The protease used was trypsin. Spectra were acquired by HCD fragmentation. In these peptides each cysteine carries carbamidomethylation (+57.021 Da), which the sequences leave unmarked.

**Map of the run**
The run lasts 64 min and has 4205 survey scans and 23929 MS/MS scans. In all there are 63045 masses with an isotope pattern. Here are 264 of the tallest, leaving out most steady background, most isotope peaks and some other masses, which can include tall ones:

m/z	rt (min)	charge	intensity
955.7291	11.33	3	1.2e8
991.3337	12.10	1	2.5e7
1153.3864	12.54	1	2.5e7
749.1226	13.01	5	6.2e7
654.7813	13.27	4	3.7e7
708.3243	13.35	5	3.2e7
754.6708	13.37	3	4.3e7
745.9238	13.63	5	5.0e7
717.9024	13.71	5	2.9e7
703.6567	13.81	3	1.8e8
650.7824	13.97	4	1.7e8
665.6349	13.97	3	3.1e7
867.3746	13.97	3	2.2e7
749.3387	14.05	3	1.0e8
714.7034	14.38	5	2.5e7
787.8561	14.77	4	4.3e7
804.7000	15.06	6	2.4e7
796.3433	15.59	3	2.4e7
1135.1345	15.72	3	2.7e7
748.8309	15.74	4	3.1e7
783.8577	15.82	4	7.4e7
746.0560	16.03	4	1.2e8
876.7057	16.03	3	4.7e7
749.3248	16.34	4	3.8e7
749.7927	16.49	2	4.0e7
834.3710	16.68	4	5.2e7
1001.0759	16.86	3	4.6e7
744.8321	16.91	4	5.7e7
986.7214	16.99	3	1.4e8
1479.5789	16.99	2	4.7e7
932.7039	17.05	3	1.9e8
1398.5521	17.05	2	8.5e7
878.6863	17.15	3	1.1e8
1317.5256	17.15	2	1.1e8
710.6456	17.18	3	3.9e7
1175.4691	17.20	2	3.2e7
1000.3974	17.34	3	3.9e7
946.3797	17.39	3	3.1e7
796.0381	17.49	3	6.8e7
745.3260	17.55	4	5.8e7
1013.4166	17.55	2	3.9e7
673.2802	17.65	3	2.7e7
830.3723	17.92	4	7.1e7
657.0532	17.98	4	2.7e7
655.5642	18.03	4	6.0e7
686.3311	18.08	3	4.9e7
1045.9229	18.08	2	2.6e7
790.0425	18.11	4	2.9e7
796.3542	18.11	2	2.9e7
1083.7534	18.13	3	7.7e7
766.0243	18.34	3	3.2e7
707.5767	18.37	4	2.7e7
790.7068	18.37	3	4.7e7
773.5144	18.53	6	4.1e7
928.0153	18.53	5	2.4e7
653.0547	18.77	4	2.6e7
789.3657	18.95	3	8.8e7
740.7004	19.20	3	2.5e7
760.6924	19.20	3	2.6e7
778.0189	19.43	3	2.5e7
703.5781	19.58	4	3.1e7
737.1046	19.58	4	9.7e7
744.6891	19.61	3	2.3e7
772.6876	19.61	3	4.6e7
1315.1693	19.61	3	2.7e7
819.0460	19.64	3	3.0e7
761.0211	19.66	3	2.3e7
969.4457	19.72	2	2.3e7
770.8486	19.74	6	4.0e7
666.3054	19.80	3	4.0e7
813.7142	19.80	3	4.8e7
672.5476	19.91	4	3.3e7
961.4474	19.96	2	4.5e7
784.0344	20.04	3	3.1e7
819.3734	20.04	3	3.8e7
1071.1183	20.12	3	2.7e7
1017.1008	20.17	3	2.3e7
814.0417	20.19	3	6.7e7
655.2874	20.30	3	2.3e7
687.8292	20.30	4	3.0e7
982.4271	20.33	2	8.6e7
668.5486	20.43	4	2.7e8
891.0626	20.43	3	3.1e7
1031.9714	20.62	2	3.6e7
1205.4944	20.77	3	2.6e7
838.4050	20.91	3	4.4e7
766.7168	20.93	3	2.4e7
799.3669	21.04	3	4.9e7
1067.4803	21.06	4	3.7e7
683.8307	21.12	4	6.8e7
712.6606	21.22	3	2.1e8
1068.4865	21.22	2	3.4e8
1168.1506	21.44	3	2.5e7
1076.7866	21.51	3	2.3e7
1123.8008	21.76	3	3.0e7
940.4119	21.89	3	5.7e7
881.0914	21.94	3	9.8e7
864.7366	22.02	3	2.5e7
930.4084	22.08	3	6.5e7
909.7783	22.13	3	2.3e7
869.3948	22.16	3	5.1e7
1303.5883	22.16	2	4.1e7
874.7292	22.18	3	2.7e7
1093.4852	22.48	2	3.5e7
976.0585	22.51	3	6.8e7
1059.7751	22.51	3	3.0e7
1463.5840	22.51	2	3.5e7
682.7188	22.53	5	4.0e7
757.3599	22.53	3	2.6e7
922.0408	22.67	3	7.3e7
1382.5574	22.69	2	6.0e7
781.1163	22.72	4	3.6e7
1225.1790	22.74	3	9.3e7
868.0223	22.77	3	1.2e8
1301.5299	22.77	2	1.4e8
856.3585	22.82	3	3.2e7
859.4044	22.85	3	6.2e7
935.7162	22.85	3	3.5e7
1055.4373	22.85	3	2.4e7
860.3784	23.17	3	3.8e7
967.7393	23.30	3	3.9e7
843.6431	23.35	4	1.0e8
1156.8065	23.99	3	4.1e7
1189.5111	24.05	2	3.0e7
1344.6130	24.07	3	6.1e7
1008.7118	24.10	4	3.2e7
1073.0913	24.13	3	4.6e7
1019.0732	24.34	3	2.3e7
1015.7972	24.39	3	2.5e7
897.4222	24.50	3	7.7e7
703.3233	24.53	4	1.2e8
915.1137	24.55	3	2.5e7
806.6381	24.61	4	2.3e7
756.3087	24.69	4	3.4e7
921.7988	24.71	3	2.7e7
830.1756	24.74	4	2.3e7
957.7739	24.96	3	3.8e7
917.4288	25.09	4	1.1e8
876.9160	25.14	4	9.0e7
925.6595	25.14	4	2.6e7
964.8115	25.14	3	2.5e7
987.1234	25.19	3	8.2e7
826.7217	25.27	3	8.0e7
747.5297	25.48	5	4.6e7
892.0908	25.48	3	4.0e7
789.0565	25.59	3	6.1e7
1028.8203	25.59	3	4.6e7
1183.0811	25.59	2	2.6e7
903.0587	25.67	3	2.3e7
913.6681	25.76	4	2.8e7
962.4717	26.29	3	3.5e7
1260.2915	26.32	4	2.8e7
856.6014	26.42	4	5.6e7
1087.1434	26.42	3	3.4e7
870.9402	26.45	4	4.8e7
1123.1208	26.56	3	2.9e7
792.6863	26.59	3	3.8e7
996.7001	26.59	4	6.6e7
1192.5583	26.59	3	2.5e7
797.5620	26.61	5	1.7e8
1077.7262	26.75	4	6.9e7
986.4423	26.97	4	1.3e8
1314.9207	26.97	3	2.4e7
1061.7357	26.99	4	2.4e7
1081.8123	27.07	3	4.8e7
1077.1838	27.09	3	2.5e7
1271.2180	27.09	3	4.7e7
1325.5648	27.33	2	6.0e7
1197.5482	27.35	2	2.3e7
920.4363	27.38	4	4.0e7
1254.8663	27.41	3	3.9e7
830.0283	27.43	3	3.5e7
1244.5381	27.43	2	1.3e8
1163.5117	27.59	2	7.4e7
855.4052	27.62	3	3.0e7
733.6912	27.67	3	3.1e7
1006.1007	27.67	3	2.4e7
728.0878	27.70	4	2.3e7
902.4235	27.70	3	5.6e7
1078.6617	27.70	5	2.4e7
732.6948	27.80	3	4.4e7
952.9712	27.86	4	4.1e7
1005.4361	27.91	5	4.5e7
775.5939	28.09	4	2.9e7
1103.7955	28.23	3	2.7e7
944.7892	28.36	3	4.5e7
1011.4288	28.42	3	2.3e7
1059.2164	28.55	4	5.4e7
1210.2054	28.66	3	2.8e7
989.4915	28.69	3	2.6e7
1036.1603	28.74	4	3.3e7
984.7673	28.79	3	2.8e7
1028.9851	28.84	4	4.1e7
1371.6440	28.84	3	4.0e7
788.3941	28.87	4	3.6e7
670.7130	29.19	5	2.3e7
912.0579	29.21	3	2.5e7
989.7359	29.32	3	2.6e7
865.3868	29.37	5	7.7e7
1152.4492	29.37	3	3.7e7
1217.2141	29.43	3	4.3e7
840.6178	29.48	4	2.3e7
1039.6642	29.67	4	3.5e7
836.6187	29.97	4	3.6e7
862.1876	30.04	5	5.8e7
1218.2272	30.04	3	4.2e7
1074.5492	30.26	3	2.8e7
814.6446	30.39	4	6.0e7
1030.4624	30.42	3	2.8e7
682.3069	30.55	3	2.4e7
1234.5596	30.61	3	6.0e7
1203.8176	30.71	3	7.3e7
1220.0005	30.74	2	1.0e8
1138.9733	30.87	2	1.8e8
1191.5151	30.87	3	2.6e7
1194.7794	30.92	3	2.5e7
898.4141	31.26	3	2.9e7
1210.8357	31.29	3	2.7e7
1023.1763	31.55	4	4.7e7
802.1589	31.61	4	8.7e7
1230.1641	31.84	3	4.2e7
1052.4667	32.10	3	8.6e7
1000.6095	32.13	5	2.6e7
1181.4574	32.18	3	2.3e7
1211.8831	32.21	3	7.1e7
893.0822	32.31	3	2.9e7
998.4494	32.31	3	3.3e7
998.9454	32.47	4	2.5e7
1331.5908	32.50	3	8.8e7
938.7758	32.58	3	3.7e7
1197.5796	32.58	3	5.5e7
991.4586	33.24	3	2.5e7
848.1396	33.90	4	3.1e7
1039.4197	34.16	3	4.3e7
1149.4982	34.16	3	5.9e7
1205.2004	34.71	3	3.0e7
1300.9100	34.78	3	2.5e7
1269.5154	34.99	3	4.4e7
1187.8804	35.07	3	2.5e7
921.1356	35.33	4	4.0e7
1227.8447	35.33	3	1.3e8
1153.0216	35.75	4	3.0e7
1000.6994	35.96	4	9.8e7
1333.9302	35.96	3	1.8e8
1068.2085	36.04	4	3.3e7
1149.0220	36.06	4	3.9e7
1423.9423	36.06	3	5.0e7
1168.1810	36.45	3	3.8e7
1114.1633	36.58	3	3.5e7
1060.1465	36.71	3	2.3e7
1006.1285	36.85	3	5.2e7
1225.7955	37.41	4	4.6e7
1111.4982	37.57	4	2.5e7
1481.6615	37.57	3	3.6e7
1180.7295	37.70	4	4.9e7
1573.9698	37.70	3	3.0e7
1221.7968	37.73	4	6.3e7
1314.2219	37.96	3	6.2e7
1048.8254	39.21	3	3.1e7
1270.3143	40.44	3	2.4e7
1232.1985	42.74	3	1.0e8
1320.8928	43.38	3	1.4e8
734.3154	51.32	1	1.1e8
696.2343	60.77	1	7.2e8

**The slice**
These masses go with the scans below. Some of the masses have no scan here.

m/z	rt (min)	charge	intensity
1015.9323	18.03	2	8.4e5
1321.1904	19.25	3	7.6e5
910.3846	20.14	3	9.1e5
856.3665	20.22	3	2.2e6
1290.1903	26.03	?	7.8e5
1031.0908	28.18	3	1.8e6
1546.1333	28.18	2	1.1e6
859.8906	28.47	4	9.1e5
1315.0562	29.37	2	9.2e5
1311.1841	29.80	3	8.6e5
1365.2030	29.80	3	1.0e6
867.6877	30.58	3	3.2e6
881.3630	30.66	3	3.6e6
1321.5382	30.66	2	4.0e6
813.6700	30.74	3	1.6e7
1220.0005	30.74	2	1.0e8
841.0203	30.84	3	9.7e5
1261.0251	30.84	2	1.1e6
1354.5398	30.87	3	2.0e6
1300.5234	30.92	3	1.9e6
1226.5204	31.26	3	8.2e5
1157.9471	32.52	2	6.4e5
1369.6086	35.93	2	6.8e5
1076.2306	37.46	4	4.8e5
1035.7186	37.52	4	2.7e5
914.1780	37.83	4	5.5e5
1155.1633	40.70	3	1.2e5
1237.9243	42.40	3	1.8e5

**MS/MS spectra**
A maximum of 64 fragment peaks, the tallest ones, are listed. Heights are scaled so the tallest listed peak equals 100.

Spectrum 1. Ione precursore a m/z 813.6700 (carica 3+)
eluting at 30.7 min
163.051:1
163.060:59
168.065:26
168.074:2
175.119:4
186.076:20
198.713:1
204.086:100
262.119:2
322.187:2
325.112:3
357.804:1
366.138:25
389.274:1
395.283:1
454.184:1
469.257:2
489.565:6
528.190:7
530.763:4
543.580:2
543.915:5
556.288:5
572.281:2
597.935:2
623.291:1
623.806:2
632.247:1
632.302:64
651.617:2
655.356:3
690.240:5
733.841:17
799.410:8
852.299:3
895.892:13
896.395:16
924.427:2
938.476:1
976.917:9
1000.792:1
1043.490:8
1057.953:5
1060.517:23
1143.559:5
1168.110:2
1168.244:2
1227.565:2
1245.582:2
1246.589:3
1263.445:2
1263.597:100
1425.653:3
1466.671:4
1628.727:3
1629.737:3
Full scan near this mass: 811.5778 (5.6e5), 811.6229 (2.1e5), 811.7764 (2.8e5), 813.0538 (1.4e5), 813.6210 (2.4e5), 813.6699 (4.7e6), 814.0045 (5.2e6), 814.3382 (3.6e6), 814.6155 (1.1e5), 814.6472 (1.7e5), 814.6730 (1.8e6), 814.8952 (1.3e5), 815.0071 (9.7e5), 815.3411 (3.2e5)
Ion assignments: 168.065: oxonium HexNAc-2H2O, 175.119: y1, 186.076: oxonium HexNAc-H2O, 204.086: oxonium HexNAc, 262.119: b2, 322.187: y2, 366.138: oxonium HexHexNAc, 469.257: y3, 489.565: Y2 3+, 528.190: oxonium Hex2HexNAc, 530.763: Y0 2+, 543.580: Y3 3+, 543.915: Y3 3+ M+1, 556.288: y4, 632.302: Y1 2+, 651.617: Y5 3+, 655.356: y5, 733.841: Y2 2+, 799.410: y7, 895.892: Y4 2+, 896.395: Y4 2+ M+1, 976.917: Y5 2+, 1060.517: Y0, 1263.597: Y1, 1466.671: Y2, 1628.727: Y3, 1629.737: Y3 M+1
Rank 1: FN[Glycan:HexNAc2Hex6]GSVSFFR
Certainty: 90%

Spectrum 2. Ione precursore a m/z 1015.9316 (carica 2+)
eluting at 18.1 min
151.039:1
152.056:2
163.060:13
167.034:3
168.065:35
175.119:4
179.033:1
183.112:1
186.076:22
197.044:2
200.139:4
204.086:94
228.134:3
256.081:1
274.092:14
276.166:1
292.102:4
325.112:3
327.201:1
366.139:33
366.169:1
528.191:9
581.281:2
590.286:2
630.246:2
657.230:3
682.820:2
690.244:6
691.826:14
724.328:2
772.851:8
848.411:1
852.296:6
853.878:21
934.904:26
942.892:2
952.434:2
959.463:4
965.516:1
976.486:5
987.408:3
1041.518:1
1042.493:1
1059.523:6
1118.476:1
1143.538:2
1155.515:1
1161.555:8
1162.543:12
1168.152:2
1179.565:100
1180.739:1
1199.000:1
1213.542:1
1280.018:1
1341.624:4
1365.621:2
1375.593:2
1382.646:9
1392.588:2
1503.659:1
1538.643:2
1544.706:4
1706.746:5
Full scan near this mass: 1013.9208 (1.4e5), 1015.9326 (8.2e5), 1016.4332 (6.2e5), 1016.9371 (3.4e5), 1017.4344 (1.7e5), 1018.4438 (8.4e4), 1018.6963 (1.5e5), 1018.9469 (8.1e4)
Ion assignments: 168.065: oxonium HexNAc-2H2O, 175.119: y1, 186.076: oxonium HexNAc-H2O, 200.139: a2, 204.086: oxonium HexNAc, 228.134: b2, 276.166: y2, 327.201: b3, 366.139: oxonium HexHexNAc, 528.191: oxonium Hex2HexNAc, 590.286: Y1 2+, 691.826: Y2 2+, 772.851: Y3 2+, 853.878: Y4 2+, 934.904: Y5 2+, 976.486: Y0, 1179.565: Y1, 1382.646: Y2, 1544.706: Y3, 1706.746: Y4
Rank 1: QVVENMTR with an N-glycan of about 1054 Da, composition not settled
Certainty: 90%

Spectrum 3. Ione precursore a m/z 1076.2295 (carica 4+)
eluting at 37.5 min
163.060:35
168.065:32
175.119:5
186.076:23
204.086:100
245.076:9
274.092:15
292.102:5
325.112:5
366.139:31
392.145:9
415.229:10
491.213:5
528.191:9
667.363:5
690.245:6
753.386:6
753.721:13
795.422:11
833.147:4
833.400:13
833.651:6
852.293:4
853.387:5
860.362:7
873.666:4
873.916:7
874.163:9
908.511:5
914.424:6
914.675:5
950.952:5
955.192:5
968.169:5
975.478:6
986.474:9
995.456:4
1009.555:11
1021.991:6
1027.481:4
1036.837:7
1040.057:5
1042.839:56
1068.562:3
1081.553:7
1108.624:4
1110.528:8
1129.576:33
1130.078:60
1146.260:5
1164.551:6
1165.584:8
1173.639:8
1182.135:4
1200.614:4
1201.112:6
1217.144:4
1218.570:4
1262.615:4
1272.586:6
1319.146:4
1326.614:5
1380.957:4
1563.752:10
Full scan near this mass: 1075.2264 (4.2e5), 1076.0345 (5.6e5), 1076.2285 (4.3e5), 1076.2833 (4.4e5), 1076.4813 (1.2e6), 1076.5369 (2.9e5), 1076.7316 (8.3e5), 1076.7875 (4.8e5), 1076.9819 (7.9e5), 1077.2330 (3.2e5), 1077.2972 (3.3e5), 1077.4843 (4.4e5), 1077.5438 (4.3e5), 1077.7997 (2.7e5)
Ion assignments: 168.065: oxonium HexNAc-2H2O, 175.119: y1, 186.076: oxonium HexNAc-H2O, 204.086: oxonium HexNAc, 245.076: b2, 366.139: oxonium HexHexNAc, 392.145: b3, 491.213: b4, 528.191: oxonium Hex2HexNAc, 667.363: y5, 795.422: y7, 833.147: Y2 4+, 833.400: Y2 4+ M+1, 833.651: Y2 4+ M+2, 873.666: Y3 4+, 873.916: Y3 4+ M+1, 874.163: Y3 4+ M+2, 908.511: y8, 1009.555: y9, 1042.839: Y1 3+, 1108.624: y10, 1110.528: Y2 3+, 1164.551: Y3 3+, 1218.570: Y4 3+, 1272.586: Y5 3+, 1563.752: Y1 2+
Rank 1: EDFVLTAAHCWGSNINVTLGAHNIQR, glycosylated (about 1378 Da of glycan, composition uncertain)
Certainty: 90%

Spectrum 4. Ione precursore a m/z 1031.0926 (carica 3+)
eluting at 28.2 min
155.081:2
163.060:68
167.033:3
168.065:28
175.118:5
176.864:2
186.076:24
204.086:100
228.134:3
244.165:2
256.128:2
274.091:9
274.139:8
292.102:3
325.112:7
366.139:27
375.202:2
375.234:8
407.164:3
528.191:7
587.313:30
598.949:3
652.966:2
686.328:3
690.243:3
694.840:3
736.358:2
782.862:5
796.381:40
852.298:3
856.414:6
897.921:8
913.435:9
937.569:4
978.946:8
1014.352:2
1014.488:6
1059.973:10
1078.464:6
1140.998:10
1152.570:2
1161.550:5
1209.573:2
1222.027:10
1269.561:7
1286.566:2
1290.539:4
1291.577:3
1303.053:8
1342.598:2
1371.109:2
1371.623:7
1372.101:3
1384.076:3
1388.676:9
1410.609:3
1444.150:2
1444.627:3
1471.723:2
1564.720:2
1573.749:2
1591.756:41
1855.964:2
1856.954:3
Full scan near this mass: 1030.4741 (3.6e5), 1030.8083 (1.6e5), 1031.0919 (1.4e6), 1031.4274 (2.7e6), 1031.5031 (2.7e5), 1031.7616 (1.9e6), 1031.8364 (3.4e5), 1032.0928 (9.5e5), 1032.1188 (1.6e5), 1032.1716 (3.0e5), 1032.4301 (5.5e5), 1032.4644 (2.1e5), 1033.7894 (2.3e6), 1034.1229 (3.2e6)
Ion assignments: 155.081: internal GP, 168.065: oxonium HexNAc-2H2O, 175.118: y1, 186.076: oxonium HexNAc-H2O, 204.086: oxonium HexNAc, 228.134: b2, 256.128: internal TGP, 366.139: oxonium HexHexNAc, 375.202: b3, 375.234: y3, 528.191: oxonium Hex2HexNAc, 587.313: y5, 598.949: Y2 3+, 652.966: Y3 3+, 694.840: Y0 2+, 796.381: Y1 2+, 856.414: y8, 897.921: Y2 2+, 913.435: y9, 978.946: Y3 2+, 1014.488: y10, 1059.973: Y4 2+, 1140.998: Y5 2+, 1161.550: y11, 1388.676: Y0, 1591.756: Y1
Rank 1: LNFTGPGDPDSIR plus an N-glycan near 1703 Da; its composition is open
Certainty: 90%

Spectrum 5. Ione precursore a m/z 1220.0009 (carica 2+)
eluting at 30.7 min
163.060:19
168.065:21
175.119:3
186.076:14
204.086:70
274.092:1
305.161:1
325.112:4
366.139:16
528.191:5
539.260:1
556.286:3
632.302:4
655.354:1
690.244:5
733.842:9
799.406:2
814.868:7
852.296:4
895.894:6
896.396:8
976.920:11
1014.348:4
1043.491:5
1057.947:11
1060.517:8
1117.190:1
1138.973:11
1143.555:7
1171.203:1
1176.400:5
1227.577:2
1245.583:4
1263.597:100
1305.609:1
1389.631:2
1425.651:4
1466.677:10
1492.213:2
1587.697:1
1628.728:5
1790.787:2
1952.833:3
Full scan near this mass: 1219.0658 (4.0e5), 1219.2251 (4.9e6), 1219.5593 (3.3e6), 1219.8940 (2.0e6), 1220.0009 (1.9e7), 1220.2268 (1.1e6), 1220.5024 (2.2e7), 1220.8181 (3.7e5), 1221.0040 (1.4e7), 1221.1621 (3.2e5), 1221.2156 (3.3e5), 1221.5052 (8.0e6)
Ion assignments: 168.065: oxonium HexNAc-2H2O, 175.119: y1, 186.076: oxonium HexNAc-H2O, 204.086: oxonium HexNAc, 305.161: y2-NH3, 366.139: oxonium HexHexNAc, 528.191: oxonium Hex2HexNAc, 539.260: y4-NH3, 556.286: y4, 632.302: Y1 2+, 655.354: y5, 733.842: Y2 2+, 799.406: y7, 814.868: Y3 2+, 895.894: Y4 2+, 896.396: Y4 2+ M+1, 976.920: Y5 2+, 1060.517: Y0, 1263.597: Y1, 1466.677: Y2, 1628.728: Y3, 1790.787: Y4, 1952.833: Y5
Rank 1: FN[Glycan:HexNAc2Hex6]GSVSFFR
Certainty: 90%

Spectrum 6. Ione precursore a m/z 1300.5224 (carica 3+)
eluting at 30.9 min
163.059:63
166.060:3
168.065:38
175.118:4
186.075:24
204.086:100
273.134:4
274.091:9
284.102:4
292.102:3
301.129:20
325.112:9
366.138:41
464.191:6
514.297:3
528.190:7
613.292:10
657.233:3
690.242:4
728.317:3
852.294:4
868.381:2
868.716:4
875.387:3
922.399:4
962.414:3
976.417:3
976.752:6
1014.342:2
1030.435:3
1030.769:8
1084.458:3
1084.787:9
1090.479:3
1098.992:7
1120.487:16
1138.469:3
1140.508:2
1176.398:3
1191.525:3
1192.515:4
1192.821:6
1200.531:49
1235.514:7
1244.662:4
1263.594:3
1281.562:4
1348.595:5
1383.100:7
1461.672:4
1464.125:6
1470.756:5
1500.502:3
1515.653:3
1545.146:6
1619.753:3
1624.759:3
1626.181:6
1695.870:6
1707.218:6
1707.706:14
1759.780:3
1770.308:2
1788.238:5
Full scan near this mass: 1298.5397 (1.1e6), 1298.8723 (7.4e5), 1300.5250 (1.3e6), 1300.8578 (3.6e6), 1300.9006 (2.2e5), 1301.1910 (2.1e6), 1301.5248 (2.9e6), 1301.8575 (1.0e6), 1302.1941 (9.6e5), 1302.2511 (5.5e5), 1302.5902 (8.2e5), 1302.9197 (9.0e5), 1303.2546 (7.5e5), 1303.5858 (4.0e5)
Ion assignments: no ion series assigned
Rank 1: unassigned

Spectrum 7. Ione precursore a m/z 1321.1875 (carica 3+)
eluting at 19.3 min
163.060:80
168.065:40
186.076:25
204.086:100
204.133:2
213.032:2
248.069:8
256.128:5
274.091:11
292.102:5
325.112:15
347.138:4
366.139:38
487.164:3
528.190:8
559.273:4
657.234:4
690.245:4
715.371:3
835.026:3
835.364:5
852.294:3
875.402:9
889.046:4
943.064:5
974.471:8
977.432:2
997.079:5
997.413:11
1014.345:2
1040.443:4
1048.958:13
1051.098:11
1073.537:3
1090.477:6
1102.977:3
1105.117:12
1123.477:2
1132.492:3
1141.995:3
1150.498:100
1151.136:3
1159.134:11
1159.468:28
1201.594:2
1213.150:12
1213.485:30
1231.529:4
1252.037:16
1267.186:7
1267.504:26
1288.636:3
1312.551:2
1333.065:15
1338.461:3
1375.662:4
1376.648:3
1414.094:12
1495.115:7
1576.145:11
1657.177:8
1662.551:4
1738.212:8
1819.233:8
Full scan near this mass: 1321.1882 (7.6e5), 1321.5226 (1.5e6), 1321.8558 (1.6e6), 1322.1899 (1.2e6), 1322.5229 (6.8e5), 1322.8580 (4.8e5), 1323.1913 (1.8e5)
Ion assignments: 168.065: oxonium HexNAc-2H2O, 186.076: oxonium HexNAc-H2O, 204.086: oxonium HexNAc, 204.133: y2, 248.069: b2, 347.138: b3, 366.139: oxonium HexHexNAc, 528.190: oxonium Hex2HexNAc, 559.273: y5, 715.371: y6, 835.026: Y2 3+, 835.364: Y2 3+ M+1, 875.402: y7, 889.046: Y3 3+, 943.064: Y4 3+, 974.471: y8, 997.079: Y5 3+, 997.413: Y5 3+ M+1, 1048.958: Y0 2+, 1073.537: y9, 1150.498: Y1 2+, 1201.594: y10, 1252.037: Y2 2+, 1288.636: y11, 1333.065: Y3 2+, 1375.662: y12, 1414.094: Y4 2+, 1495.115: Y5 2+
Rank 1: SCVCTNSSQVVCRPEEGK carrying about 1865 Da of N-glycan of unsettled composition
Certainty: 90%

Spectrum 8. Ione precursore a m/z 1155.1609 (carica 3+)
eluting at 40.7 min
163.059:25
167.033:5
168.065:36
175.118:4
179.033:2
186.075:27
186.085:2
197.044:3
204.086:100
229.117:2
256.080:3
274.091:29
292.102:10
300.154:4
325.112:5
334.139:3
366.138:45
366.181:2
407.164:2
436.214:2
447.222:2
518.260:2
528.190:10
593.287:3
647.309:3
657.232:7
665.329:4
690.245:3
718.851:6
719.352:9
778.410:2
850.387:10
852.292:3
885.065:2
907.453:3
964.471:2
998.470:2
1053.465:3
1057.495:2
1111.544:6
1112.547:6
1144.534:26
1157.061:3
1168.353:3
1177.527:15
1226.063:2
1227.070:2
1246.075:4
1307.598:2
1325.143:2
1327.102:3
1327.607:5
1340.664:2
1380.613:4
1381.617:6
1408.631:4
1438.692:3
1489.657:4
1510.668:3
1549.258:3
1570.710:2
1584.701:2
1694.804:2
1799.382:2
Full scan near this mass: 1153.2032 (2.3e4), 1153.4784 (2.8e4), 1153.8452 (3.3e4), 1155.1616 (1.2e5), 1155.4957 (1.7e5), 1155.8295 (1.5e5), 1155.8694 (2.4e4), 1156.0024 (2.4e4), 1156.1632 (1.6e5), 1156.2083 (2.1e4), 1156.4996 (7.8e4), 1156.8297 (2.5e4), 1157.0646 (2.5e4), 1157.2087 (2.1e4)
Ion assignments: 168.065: oxonium HexNAc-2H2O, 175.118: y1, 186.075: oxonium HexNAc-H2O, 204.086: oxonium HexNAc, 229.117: b2, 300.154: b3, 334.139: internal DAF, 366.138: oxonium HexHexNAc, 366.181: internal AFF, 436.214: y4, 447.222: b4, 528.190: oxonium Hex2HexNAc, 647.309: y6, 665.329: b6, 778.410: b7, 885.065: Y3 3+, 907.453: b8, 964.471: b9, 1111.544: b10, 1112.547: b10 M+1, 1144.534: Y1 2+, 1246.075: Y2 2+, 1327.102: Y3 2+, 1327.607: Y3 2+ M+1, 1438.692: b13
Rank 1: LDAFFALEGFPTEPNSSSR carrying about 1378 Da of N-glycan of unsettled composition
Certainty: 90%

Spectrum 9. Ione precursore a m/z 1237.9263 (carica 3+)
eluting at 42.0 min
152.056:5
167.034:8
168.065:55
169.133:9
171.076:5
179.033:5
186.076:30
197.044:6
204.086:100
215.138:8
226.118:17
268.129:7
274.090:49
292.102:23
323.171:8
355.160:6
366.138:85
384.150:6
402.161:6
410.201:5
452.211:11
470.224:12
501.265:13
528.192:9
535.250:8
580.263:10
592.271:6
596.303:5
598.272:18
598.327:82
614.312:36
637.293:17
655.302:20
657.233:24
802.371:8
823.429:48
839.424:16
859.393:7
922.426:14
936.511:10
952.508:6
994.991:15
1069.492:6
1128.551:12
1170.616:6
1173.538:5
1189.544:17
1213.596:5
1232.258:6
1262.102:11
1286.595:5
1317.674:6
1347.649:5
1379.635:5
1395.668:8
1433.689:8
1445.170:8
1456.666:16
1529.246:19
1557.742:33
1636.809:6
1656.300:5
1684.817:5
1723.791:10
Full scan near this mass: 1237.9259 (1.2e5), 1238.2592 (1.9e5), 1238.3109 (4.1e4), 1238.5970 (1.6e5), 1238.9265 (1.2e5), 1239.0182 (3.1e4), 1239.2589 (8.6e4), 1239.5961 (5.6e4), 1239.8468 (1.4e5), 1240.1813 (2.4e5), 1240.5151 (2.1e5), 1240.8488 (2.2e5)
Ion assignments: 171.076: internal P[Oxidation]G, 226.118: internal PQ, 268.129: internal GPP[Oxidation], 323.171: internal PQP, 355.160: internal PQE, 384.150: b5-H2O, 402.161: b5, 410.201: internal PPSAG, 452.211: internal PPQE, 501.265: y4, 535.250: internal PP[Oxidation]GPP[Oxidation]G, 580.263: b7-H2O, 637.293: b8-H2O, 655.302: b8, 823.429: y7, 922.426: b11, 936.511: y8, 994.991: y18 2+, 1128.551: y21 2+, 1170.616: y10, 1189.544: b14, 1213.596: y23 2+, 1232.258: precursor-NH3 3+, 1262.102: y24 2+, 1286.595: b15, 1317.674: y11, 1395.668: y27 2+, 1456.666: b17, 1529.246: y30 2+, 1557.742: y31 2+, 1636.809: y14, 1723.791: b20
Rank 1: TGDAGPVGPP[Oxidation]GPP[Oxidation]GPP[Oxidation]GPP[Oxidation]GPPSAGFDFSFLPQPPQEK
Certainty: 35%

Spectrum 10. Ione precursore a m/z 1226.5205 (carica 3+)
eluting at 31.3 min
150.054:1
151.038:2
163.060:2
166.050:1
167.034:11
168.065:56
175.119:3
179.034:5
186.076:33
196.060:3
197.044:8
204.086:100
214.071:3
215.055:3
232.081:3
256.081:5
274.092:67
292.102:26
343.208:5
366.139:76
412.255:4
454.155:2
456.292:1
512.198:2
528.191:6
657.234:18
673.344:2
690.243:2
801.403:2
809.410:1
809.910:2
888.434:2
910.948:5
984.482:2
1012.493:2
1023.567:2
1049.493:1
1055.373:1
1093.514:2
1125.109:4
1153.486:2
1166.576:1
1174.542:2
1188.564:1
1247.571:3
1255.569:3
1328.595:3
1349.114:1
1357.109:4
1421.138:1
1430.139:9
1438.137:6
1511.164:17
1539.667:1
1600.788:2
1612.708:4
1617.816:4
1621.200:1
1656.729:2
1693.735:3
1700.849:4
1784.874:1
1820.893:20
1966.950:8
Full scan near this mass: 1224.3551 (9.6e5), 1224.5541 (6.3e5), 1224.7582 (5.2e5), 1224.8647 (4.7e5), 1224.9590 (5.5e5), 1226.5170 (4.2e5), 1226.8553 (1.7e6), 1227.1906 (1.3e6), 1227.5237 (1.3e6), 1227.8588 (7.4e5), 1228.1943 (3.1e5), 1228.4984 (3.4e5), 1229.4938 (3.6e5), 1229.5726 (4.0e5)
Ion assignments: 168.065: oxonium HexNAc-2H2O, 175.119: y1, 186.076: oxonium HexNAc-H2O, 204.086: oxonium HexNAc, 274.092: oxonium NeuAc-H2O, 292.102: oxonium NeuAc, 343.208: y3, 366.139: oxonium HexHexNAc, 456.292: y4, 512.198: oxonium HexHexNAcFuc, 528.191: oxonium Hex2HexNAc, 657.234: oxonium HexHexNAcNeuAc, 673.344: y6, 801.403: y7, 809.410: Y0 2+, 809.910: Y0 2+ M+1, 888.434: y8, 910.948: Y1 2+, 984.482: b10-H2O, 1012.493: Y2 2+, 1093.514: Y3 2+, 1174.542: Y4 2+, 1255.569: Y5 2+, 1617.816: Y0, 1820.893: Y1, 1966.950: Y1+Fuc
Rank 1: LGFLGN[Glycan:HexNAc4Hex5Fuc1NeuAc1]QSQGCLPAR
Certainty: 90%

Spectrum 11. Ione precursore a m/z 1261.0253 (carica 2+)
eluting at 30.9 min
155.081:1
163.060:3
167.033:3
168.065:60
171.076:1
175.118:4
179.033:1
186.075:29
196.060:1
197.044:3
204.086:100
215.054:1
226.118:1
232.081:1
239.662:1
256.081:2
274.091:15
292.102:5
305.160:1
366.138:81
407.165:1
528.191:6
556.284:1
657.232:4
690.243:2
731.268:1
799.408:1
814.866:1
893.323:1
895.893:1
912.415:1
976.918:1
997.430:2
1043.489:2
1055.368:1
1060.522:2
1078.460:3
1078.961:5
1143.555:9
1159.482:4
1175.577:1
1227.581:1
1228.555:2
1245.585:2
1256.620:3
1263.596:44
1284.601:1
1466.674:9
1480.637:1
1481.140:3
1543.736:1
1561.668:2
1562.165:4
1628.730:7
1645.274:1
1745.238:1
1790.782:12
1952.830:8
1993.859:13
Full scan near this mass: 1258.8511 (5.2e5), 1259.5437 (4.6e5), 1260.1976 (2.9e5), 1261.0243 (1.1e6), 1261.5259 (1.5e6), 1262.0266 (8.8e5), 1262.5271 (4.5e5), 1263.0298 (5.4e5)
Ion assignments: 168.065: oxonium HexNAc-2H2O, 175.118: y1, 186.075: oxonium HexNAc-H2O, 204.086: oxonium HexNAc, 305.160: y2-NH3, 366.138: oxonium HexHexNAc, 528.191: oxonium Hex2HexNAc, 556.284: y4, 799.408: y7, 814.866: Y3 2+, 895.893: Y4 2+, 976.918: Y5 2+, 1060.522: Y0, 1263.596: Y1, 1466.674: Y2, 1628.730: Y3, 1790.782: Y4, 1952.830: Y5
Rank 1: FNGSVSFFR, glycosylated (about 1461 Da of glycan, composition uncertain)
Certainty: 90%

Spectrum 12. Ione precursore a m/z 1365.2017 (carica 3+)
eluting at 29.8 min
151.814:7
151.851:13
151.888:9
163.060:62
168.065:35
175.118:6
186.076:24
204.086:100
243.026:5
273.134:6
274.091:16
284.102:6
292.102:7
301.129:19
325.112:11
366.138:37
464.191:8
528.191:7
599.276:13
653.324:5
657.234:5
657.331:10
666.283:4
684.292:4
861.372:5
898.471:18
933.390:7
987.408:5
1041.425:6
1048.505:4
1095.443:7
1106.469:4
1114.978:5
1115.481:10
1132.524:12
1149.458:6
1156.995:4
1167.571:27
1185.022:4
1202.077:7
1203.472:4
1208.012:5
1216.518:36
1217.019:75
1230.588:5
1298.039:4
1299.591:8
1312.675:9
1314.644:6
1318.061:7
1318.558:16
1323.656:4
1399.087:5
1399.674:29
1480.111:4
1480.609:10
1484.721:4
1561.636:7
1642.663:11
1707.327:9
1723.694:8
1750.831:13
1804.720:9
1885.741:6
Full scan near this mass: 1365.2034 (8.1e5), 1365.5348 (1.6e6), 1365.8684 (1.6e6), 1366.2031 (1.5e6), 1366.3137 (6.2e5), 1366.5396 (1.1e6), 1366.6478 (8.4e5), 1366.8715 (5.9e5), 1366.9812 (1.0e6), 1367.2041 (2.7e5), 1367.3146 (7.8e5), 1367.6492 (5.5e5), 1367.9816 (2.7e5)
Ion assignments: 168.065: oxonium HexNAc-2H2O, 175.118: y1, 186.076: oxonium HexNAc-H2O, 204.086: oxonium HexNAc, 273.134: a2, 301.129: b2, 366.138: oxonium HexHexNAc, 464.191: b3, 528.191: oxonium Hex2HexNAc, 599.276: y5, 861.372: y7, 1114.978: Y0 2+, 1115.481: Y0 2+ M+1, 1132.524: y10, 1216.518: Y1 2+, 1217.019: Y1 2+ M+1, 1318.061: Y2 2+, 1318.558: Y2 2+ M+1, 1399.087: Y3 2+, 1480.111: Y4 2+, 1480.609: Y4 2+ M+1
Rank 1: YHYNGSLM[Oxidation]DGTLFDSSYSR plus an N-glycan near 1865 Da; its composition is open
Certainty: 90%

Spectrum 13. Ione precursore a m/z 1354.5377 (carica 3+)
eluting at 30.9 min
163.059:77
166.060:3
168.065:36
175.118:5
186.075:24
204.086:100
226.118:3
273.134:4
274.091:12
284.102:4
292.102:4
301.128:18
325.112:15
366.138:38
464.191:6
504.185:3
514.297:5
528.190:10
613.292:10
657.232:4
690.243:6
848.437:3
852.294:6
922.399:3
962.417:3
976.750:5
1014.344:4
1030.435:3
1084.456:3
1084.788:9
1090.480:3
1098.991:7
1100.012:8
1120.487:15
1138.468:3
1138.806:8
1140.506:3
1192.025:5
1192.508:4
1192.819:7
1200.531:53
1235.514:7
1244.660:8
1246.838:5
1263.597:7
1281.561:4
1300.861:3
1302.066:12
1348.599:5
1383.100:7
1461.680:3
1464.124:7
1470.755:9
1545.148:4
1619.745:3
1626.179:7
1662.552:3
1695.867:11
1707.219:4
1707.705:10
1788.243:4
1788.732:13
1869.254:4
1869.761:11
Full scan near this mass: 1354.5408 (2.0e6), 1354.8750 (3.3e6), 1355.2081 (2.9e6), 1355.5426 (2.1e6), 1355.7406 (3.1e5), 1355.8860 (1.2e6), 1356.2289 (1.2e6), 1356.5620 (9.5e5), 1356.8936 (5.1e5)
Ion assignments: no ion series assigned
Rank 1: unidentified

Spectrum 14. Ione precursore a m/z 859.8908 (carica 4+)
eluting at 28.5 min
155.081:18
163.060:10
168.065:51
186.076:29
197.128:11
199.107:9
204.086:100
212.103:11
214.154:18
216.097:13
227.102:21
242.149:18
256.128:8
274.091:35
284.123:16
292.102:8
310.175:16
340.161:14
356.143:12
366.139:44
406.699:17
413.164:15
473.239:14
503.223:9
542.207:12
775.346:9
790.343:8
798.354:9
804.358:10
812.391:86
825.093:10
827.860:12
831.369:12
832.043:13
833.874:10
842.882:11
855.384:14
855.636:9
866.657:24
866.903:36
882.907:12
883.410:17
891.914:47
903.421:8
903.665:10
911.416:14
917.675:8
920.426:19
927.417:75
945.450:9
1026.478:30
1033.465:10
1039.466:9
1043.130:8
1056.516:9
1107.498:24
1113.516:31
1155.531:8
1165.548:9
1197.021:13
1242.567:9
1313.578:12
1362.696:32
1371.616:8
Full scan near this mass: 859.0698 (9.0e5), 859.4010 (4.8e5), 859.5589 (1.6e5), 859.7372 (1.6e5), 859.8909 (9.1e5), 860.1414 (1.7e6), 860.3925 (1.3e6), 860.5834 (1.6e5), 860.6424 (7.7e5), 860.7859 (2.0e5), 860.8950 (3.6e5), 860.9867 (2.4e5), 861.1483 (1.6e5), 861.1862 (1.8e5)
Ion assignments: 155.081: internal GP, 199.107: internal PE-CO, 212.103: internal PN, 214.154: a2, 216.097: internal SQ, 227.102: internal PE, 242.149: b2, 284.123: internal GPE, 310.175: y2, 340.161: internal HTT, 356.143: internal PEE, 406.699: y6 2+, 413.164: internal GPEE, 473.239: y3, 503.223: internal PNQY, 790.343: y13-H2O 2+, 812.391: y6, 827.860: y14 2+, 833.874: b17-NH3 2+, 855.384: precursor-H2O 4+, 855.636: precursor-NH3 4+, 882.907: b18-H2O 2+, 883.410: b18-NH3 2+, 891.914: b18 2+, 911.416: b19-H2O 2+, 920.426: b19 2+, 927.417: y7, 1026.478: y8, 1033.465: b21 2+, 1113.516: y9, 1197.021: b24-H2O 2+, 1242.567: y10, 1371.616: y11
Rank 1: QLSQATAAATNHTTDN[Deamidated]GVGPEEESVDPNQYYK
Certainty: 70%
Other possibilities: QLSQATAAATN[Deamidated]HTTDNGVGPEEESVDPNQYYK (prob. 15%)

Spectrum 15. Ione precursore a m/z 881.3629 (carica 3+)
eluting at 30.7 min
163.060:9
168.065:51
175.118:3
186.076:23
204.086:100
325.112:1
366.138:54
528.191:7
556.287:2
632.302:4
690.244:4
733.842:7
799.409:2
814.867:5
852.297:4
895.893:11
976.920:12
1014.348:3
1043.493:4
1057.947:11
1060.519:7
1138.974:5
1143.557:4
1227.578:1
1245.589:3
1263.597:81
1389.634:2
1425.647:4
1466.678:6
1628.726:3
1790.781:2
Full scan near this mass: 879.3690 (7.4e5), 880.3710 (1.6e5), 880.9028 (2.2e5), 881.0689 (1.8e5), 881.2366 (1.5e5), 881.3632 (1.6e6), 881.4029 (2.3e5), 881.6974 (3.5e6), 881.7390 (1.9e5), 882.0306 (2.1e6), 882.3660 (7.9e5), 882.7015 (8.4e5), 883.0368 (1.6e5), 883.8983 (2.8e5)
Ion assignments: 168.065: oxonium HexNAc-2H2O, 175.118: y1, 186.076: oxonium HexNAc-H2O, 204.086: oxonium HexNAc, 366.138: oxonium HexHexNAc, 528.191: oxonium Hex2HexNAc, 556.287: y4, 632.302: Y1 2+, 733.842: Y2 2+, 799.409: y7, 814.867: Y3 2+, 895.893: Y4 2+, 976.920: Y5 2+, 1060.519: Y0, 1263.597: Y1, 1466.678: Y2, 1628.726: Y3, 1790.781: Y4
Rank 1: FN[Glycan:HexNAc3Hex6]GSVSFFR
Certainty: 90%

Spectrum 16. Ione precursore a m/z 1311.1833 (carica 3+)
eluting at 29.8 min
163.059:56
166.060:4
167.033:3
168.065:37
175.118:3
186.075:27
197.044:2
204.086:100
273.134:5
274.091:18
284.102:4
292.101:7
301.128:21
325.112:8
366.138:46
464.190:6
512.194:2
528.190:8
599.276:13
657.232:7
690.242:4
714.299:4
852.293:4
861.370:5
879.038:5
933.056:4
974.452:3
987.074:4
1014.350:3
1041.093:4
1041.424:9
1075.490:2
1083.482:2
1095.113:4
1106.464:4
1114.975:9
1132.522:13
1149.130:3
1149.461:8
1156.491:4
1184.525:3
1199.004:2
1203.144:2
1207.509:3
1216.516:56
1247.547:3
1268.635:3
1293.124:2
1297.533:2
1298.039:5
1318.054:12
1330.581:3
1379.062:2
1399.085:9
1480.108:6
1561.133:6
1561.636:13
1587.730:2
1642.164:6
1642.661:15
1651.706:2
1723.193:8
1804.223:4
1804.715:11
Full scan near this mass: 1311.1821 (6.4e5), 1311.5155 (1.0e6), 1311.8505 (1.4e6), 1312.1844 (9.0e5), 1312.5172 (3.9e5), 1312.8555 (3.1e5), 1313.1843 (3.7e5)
Ion assignments: 168.065: oxonium HexNAc-2H2O, 175.118: y1, 186.075: oxonium HexNAc-H2O, 204.086: oxonium HexNAc, 273.134: a2, 301.128: b2, 366.138: oxonium HexHexNAc, 464.190: b3, 528.190: oxonium Hex2HexNAc, 599.276: y5, 714.299: y6, 861.370: y7, 879.038: Y2 3+, 933.056: Y3 3+, 974.452: y8, 987.074: Y4 3+, 1041.093: Y5 3+, 1041.424: Y5 3+ M+1, 1075.490: y9, 1114.975: Y0 2+, 1132.522: y10, 1216.516: Y1 2+, 1247.547: y11, 1318.054: Y2 2+, 1330.581: y12-CH4SO, 1399.085: Y3 2+, 1480.108: Y4 2+, 1561.133: Y5 2+, 1561.636: Y5 2+ M+1, 1587.730: y15-CH4SO, 1651.706: y15
Rank 1: YHYNGSLM[Oxidation]DGTLFDSSYSR plus an N-glycan near 1703 Da; its composition is open
Certainty: 90%

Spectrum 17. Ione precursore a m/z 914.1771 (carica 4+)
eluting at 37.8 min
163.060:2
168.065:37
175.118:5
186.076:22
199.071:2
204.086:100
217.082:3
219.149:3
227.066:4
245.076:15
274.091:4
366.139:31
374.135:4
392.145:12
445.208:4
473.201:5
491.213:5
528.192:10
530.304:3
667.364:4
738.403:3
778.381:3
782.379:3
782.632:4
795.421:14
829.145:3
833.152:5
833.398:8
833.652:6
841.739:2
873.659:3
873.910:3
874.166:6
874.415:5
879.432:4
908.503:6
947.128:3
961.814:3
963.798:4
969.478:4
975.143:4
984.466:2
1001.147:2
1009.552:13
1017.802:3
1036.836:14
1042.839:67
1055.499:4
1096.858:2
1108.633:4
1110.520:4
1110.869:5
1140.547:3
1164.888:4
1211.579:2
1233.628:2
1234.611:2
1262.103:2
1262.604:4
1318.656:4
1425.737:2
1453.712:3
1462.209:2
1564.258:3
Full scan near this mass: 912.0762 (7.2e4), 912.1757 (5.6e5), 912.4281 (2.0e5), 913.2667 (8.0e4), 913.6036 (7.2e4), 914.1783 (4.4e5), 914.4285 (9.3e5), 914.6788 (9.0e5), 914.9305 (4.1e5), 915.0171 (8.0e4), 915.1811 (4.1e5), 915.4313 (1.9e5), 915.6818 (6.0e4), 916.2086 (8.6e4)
Ion assignments: 168.065: oxonium HexNAc-2H2O, 175.118: y1, 186.076: oxonium HexNAc-H2O, 204.086: oxonium HexNAc, 217.082: a2, 227.066: b2-H2O, 245.076: b2, 366.139: oxonium HexHexNAc, 374.135: b3-H2O, 392.145: b3, 473.201: b4-H2O, 491.213: b4, 528.192: oxonium Hex2HexNAc, 530.304: y4, 667.364: y5, 738.403: y6, 782.379: Y1 4+, 782.632: Y1 4+ M+1, 795.421: y7, 833.152: Y2 4+, 833.398: Y2 4+ M+1, 833.652: Y2 4+ M+2, 873.659: Y3 4+, 873.910: Y3 4+ M+1, 874.166: Y3 4+ M+2, 874.415: b24 3+, 908.503: y8, 975.143: Y0 3+, 1009.552: y9, 1042.839: Y1 3+, 1462.209: Y0 2+
Rank 1: EDFVLTAAHCWGSNINVTLGAHNIQR plus an N-glycan near 730 Da; its composition is open
Certainty: 90%

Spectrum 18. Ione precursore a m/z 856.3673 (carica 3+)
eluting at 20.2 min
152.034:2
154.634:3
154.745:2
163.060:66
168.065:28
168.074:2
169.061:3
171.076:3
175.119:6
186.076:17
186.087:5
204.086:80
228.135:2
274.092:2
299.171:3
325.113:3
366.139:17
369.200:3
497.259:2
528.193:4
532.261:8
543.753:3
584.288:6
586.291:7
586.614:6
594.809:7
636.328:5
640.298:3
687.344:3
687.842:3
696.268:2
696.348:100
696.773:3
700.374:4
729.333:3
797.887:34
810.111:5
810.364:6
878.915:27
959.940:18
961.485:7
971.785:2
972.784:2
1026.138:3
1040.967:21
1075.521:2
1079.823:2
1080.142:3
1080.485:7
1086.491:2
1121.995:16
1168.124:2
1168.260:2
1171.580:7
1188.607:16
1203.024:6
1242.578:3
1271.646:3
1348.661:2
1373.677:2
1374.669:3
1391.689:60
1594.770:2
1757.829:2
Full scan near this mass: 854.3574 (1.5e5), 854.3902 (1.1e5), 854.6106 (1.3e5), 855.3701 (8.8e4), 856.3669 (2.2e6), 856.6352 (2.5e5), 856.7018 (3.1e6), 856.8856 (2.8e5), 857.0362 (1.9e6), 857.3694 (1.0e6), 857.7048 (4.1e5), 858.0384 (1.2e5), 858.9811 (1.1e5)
Ion assignments: 168.065: oxonium HexNAc-2H2O, 175.119: y1, 186.076: oxonium HexNAc-H2O, 186.087: internal QG, 204.086: oxonium HexNAc, 228.135: b2, 366.139: oxonium HexHexNAc, 369.200: y3, 497.259: y4, 528.193: oxonium Hex2HexNAc, 532.261: Y2 3+, 584.288: y5, 594.809: Y0 2+, 640.298: Y4 3+, 696.348: Y1 2+, 797.887: Y2 2+, 878.915: Y3 2+, 959.940: Y4 2+, 961.485: y8, 1040.967: Y5 2+, 1075.521: y9, 1188.607: Y0, 1391.689: Y1, 1594.770: Y2
Rank 1: LN[Glycan:HexNAc2Hex6]YTLSQGHR
Certainty: 90%

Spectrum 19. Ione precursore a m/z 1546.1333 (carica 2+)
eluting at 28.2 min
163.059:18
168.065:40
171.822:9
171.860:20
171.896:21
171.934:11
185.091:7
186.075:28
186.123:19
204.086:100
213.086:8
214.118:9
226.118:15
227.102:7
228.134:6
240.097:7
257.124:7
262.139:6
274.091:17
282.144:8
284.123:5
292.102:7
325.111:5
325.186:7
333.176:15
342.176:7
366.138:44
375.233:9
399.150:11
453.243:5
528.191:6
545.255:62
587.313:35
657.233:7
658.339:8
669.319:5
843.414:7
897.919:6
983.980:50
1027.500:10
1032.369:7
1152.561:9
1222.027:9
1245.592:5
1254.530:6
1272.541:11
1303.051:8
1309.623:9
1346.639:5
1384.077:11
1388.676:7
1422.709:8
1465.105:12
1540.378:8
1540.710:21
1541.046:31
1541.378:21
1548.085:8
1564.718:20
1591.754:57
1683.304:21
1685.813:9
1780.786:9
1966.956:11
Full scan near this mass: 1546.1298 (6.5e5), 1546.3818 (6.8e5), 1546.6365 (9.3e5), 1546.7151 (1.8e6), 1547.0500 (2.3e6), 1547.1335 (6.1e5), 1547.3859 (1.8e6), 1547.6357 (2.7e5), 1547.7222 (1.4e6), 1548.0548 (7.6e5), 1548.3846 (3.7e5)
Ion assignments: 168.065: oxonium HexNAc-2H2O, 186.075: oxonium HexNAc-H2O, 204.086: oxonium HexNAc, 228.134: b2, 366.138: oxonium HexHexNAc, 375.233: y3, 528.191: oxonium Hex2HexNAc, 587.313: y5, 897.919: Y2 2+, 1388.676: Y0, 1591.754: Y1
Rank 1: LNFTGPGDPDSIR, glycosylated (about 1703 Da of glycan, composition uncertain)
Certainty: 90%

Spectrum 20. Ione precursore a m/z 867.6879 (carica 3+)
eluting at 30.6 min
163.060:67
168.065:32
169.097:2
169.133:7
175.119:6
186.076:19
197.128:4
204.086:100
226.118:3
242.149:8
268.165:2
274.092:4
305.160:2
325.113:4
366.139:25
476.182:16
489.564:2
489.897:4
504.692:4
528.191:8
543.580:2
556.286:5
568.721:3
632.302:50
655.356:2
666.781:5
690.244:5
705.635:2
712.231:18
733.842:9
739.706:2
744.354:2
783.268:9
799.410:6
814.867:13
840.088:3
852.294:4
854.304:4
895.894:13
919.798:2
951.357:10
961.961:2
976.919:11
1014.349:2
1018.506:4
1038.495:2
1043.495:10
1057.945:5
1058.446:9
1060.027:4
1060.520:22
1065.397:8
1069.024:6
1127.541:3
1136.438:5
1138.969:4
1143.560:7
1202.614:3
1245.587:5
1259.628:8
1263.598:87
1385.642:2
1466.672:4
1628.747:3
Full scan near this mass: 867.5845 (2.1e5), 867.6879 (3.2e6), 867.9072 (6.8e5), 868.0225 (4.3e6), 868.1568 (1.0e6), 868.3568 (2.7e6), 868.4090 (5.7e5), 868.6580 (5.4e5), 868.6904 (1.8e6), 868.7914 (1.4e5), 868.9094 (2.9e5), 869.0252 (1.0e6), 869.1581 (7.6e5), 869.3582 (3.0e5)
Ion assignments: 168.065: oxonium HexNAc-2H2O, 175.119: y1, 186.076: oxonium HexNAc-H2O, 204.086: oxonium HexNAc, 305.160: y2-NH3, 366.139: oxonium HexHexNAc, 489.564: Y2 3+, 489.897: Y2 3+ M+1, 528.191: oxonium Hex2HexNAc, 543.580: Y3 3+, 556.286: y4, 632.302: Y1 2+, 655.356: y5, 733.842: Y2 2+, 799.410: y7, 814.867: Y3 2+, 895.894: Y4 2+, 976.919: Y5 2+, 1060.520: Y0, 1263.598: Y1, 1466.672: Y2, 1628.747: Y3
Rank 1: FN[Glycan:HexNAc2Hex7]GSVSFFR
Certainty: 90%

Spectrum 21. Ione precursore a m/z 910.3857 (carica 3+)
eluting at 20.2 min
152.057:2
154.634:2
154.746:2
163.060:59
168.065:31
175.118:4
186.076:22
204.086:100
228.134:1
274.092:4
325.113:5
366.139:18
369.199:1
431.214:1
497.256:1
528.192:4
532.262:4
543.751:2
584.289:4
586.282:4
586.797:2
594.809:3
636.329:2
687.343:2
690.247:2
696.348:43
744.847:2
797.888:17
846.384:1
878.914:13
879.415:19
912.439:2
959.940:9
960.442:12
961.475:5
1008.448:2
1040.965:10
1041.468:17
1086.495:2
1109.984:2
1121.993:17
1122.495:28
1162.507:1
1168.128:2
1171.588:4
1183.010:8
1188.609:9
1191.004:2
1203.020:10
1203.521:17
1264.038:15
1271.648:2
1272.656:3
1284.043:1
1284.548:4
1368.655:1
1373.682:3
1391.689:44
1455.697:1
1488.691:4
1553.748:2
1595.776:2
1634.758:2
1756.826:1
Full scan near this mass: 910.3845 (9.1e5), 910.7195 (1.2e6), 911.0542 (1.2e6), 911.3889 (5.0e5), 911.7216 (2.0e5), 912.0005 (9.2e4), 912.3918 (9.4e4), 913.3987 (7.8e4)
Ion assignments: 168.065: oxonium HexNAc-2H2O, 175.118: y1, 186.076: oxonium HexNAc-H2O, 204.086: oxonium HexNAc, 228.134: b2, 366.139: oxonium HexHexNAc, 369.199: y3, 497.256: y4, 528.192: oxonium Hex2HexNAc, 532.262: Y2 3+, 584.289: y5, 586.282: Y3 3+, 594.809: Y0 2+, 696.348: Y1 2+, 797.888: Y2 2+, 878.914: Y3 2+, 879.415: Y3 2+ M+1, 959.940: Y4 2+, 960.442: Y4 2+ M+1, 961.475: y8, 1040.965: Y5 2+, 1041.468: Y5 2+ M+1, 1188.609: Y0, 1391.689: Y1, 1756.826: Y3
Rank 1: LNYTLSQGHR, glycosylated (about 1541 Da of glycan, composition uncertain)
Certainty: 90%

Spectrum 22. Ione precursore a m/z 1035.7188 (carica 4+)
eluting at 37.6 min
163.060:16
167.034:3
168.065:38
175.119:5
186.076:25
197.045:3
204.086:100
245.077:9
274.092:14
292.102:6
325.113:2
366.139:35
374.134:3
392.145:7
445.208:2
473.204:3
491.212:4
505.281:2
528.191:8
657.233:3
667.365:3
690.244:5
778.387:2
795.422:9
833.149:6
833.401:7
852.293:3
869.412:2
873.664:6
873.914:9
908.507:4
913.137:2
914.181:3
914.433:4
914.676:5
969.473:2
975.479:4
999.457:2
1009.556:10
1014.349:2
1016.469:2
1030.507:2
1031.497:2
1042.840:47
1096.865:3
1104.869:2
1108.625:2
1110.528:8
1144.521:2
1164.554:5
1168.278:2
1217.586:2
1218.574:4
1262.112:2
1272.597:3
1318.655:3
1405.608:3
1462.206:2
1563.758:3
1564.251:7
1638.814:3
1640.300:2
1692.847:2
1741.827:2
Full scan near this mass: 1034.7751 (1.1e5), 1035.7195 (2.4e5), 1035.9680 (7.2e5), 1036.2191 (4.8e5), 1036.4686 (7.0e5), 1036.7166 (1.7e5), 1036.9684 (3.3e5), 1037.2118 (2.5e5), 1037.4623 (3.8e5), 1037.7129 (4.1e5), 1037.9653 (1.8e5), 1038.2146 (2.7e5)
Ion assignments: 168.065: oxonium HexNAc-2H2O, 175.119: y1, 186.076: oxonium HexNAc-H2O, 204.086: oxonium HexNAc, 245.077: b2, 366.139: oxonium HexHexNAc, 374.134: b3-H2O, 392.145: b3, 473.204: b4-H2O, 491.212: b4, 505.281: y9 2+, 528.191: oxonium Hex2HexNAc, 667.365: y5, 795.422: y7, 833.149: Y2 4+, 833.401: Y2 4+ M+1, 873.664: Y3 4+, 873.914: Y3 4+ M+1, 908.507: y8, 914.181: Y4 4+, 914.433: Y4 4+ M+1, 914.676: Y4 4+ M+2, 999.457: b18-H2O 2+, 1009.556: y9, 1030.507: y18-NH3 2+, 1042.840: Y1 3+, 1108.625: y10, 1110.528: Y2 3+, 1144.521: b10, 1164.554: Y3 3+, 1218.574: Y4 3+, 1272.597: Y5 3+, 1462.206: Y0 2+, 1563.758: Y1 2+, 1564.251: Y1 2+ M+1
Rank 1: EDFVLTAAHCWGSNINVTLGAHNIQR plus an N-glycan near 1216 Da; its composition is open
Certainty: 90%

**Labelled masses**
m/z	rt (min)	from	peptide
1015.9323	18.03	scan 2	QVVENMTR with an N-glycan of about 1054 Da, composition not settled
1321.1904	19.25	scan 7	SCVCTNSSQVVCRPEEGK carrying about 1865 Da of N-glycan of unsettled composition
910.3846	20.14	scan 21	LNYTLSQGHR with an N-glycan of about 1541 Da, composition not settled
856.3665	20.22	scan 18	LN[Glycan:HexNAc2Hex6]YTLSQGHR
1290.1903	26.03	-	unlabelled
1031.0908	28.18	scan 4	LNFTGPGDPDSIR carrying about 1703 Da of N-glycan of unsettled composition
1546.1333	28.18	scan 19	LNFTGPGDPDSIR plus an N-glycan near 1703 Da; its composition is open
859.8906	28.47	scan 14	QLSQATAAATNHTTDN[Deamidated]GVGPEEESVDPNQYYK (site uncertain)
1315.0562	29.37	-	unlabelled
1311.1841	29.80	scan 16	YHYNGSLM[Oxidation]DGTLFDSSYSR carrying about 1703 Da of N-glycan of unsettled composition
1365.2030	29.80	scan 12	YHYNGSLM[Oxidation]DGTLFDSSYSR carrying about 1865 Da of N-glycan of unsettled composition
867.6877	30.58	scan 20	FN[Glycan:HexNAc2Hex7]GSVSFFR
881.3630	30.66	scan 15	FN[Glycan:HexNAc3Hex6]GSVSFFR
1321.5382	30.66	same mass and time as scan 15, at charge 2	FN[Glycan:HexNAc3Hex6]GSVSFFR
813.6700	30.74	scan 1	FN[Glycan:HexNAc2Hex6]GSVSFFR
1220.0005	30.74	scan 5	FN[Glycan:HexNAc2Hex6]GSVSFFR
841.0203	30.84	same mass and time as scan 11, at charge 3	FNGSVSFFR plus an N-glycan near 1461 Da; its composition is open
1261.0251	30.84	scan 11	FNGSVSFFR carrying about 1461 Da of N-glycan of unsettled composition
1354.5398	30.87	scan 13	unlabelled
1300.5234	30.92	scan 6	unlabelled
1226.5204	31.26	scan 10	LGFLGN[Glycan:HexNAc4Hex5Fuc1NeuAc1]QSQGCLPAR
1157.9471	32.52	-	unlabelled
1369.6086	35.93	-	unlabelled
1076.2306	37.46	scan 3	EDFVLTAAHCWGSNINVTLGAHNIQR with an N-glycan of about 1378 Da, composition not settled
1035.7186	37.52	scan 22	EDFVLTAAHCWGSNINVTLGAHNIQR carrying about 1216 Da of N-glycan of unsettled composition
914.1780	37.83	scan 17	EDFVLTAAHCWGSNINVTLGAHNIQR with an N-glycan of about 730 Da, composition not settled
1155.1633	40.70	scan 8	LDAFFALEGFPTEPNSSSR carrying about 1378 Da of N-glycan of unsettled composition
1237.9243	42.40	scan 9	TGDAGPVGPP[Oxidation]GPP[Oxidation]GPP[Oxidation]GPP[Oxidation]GPPSAGFDFSFLPQPPQEK (only a guess)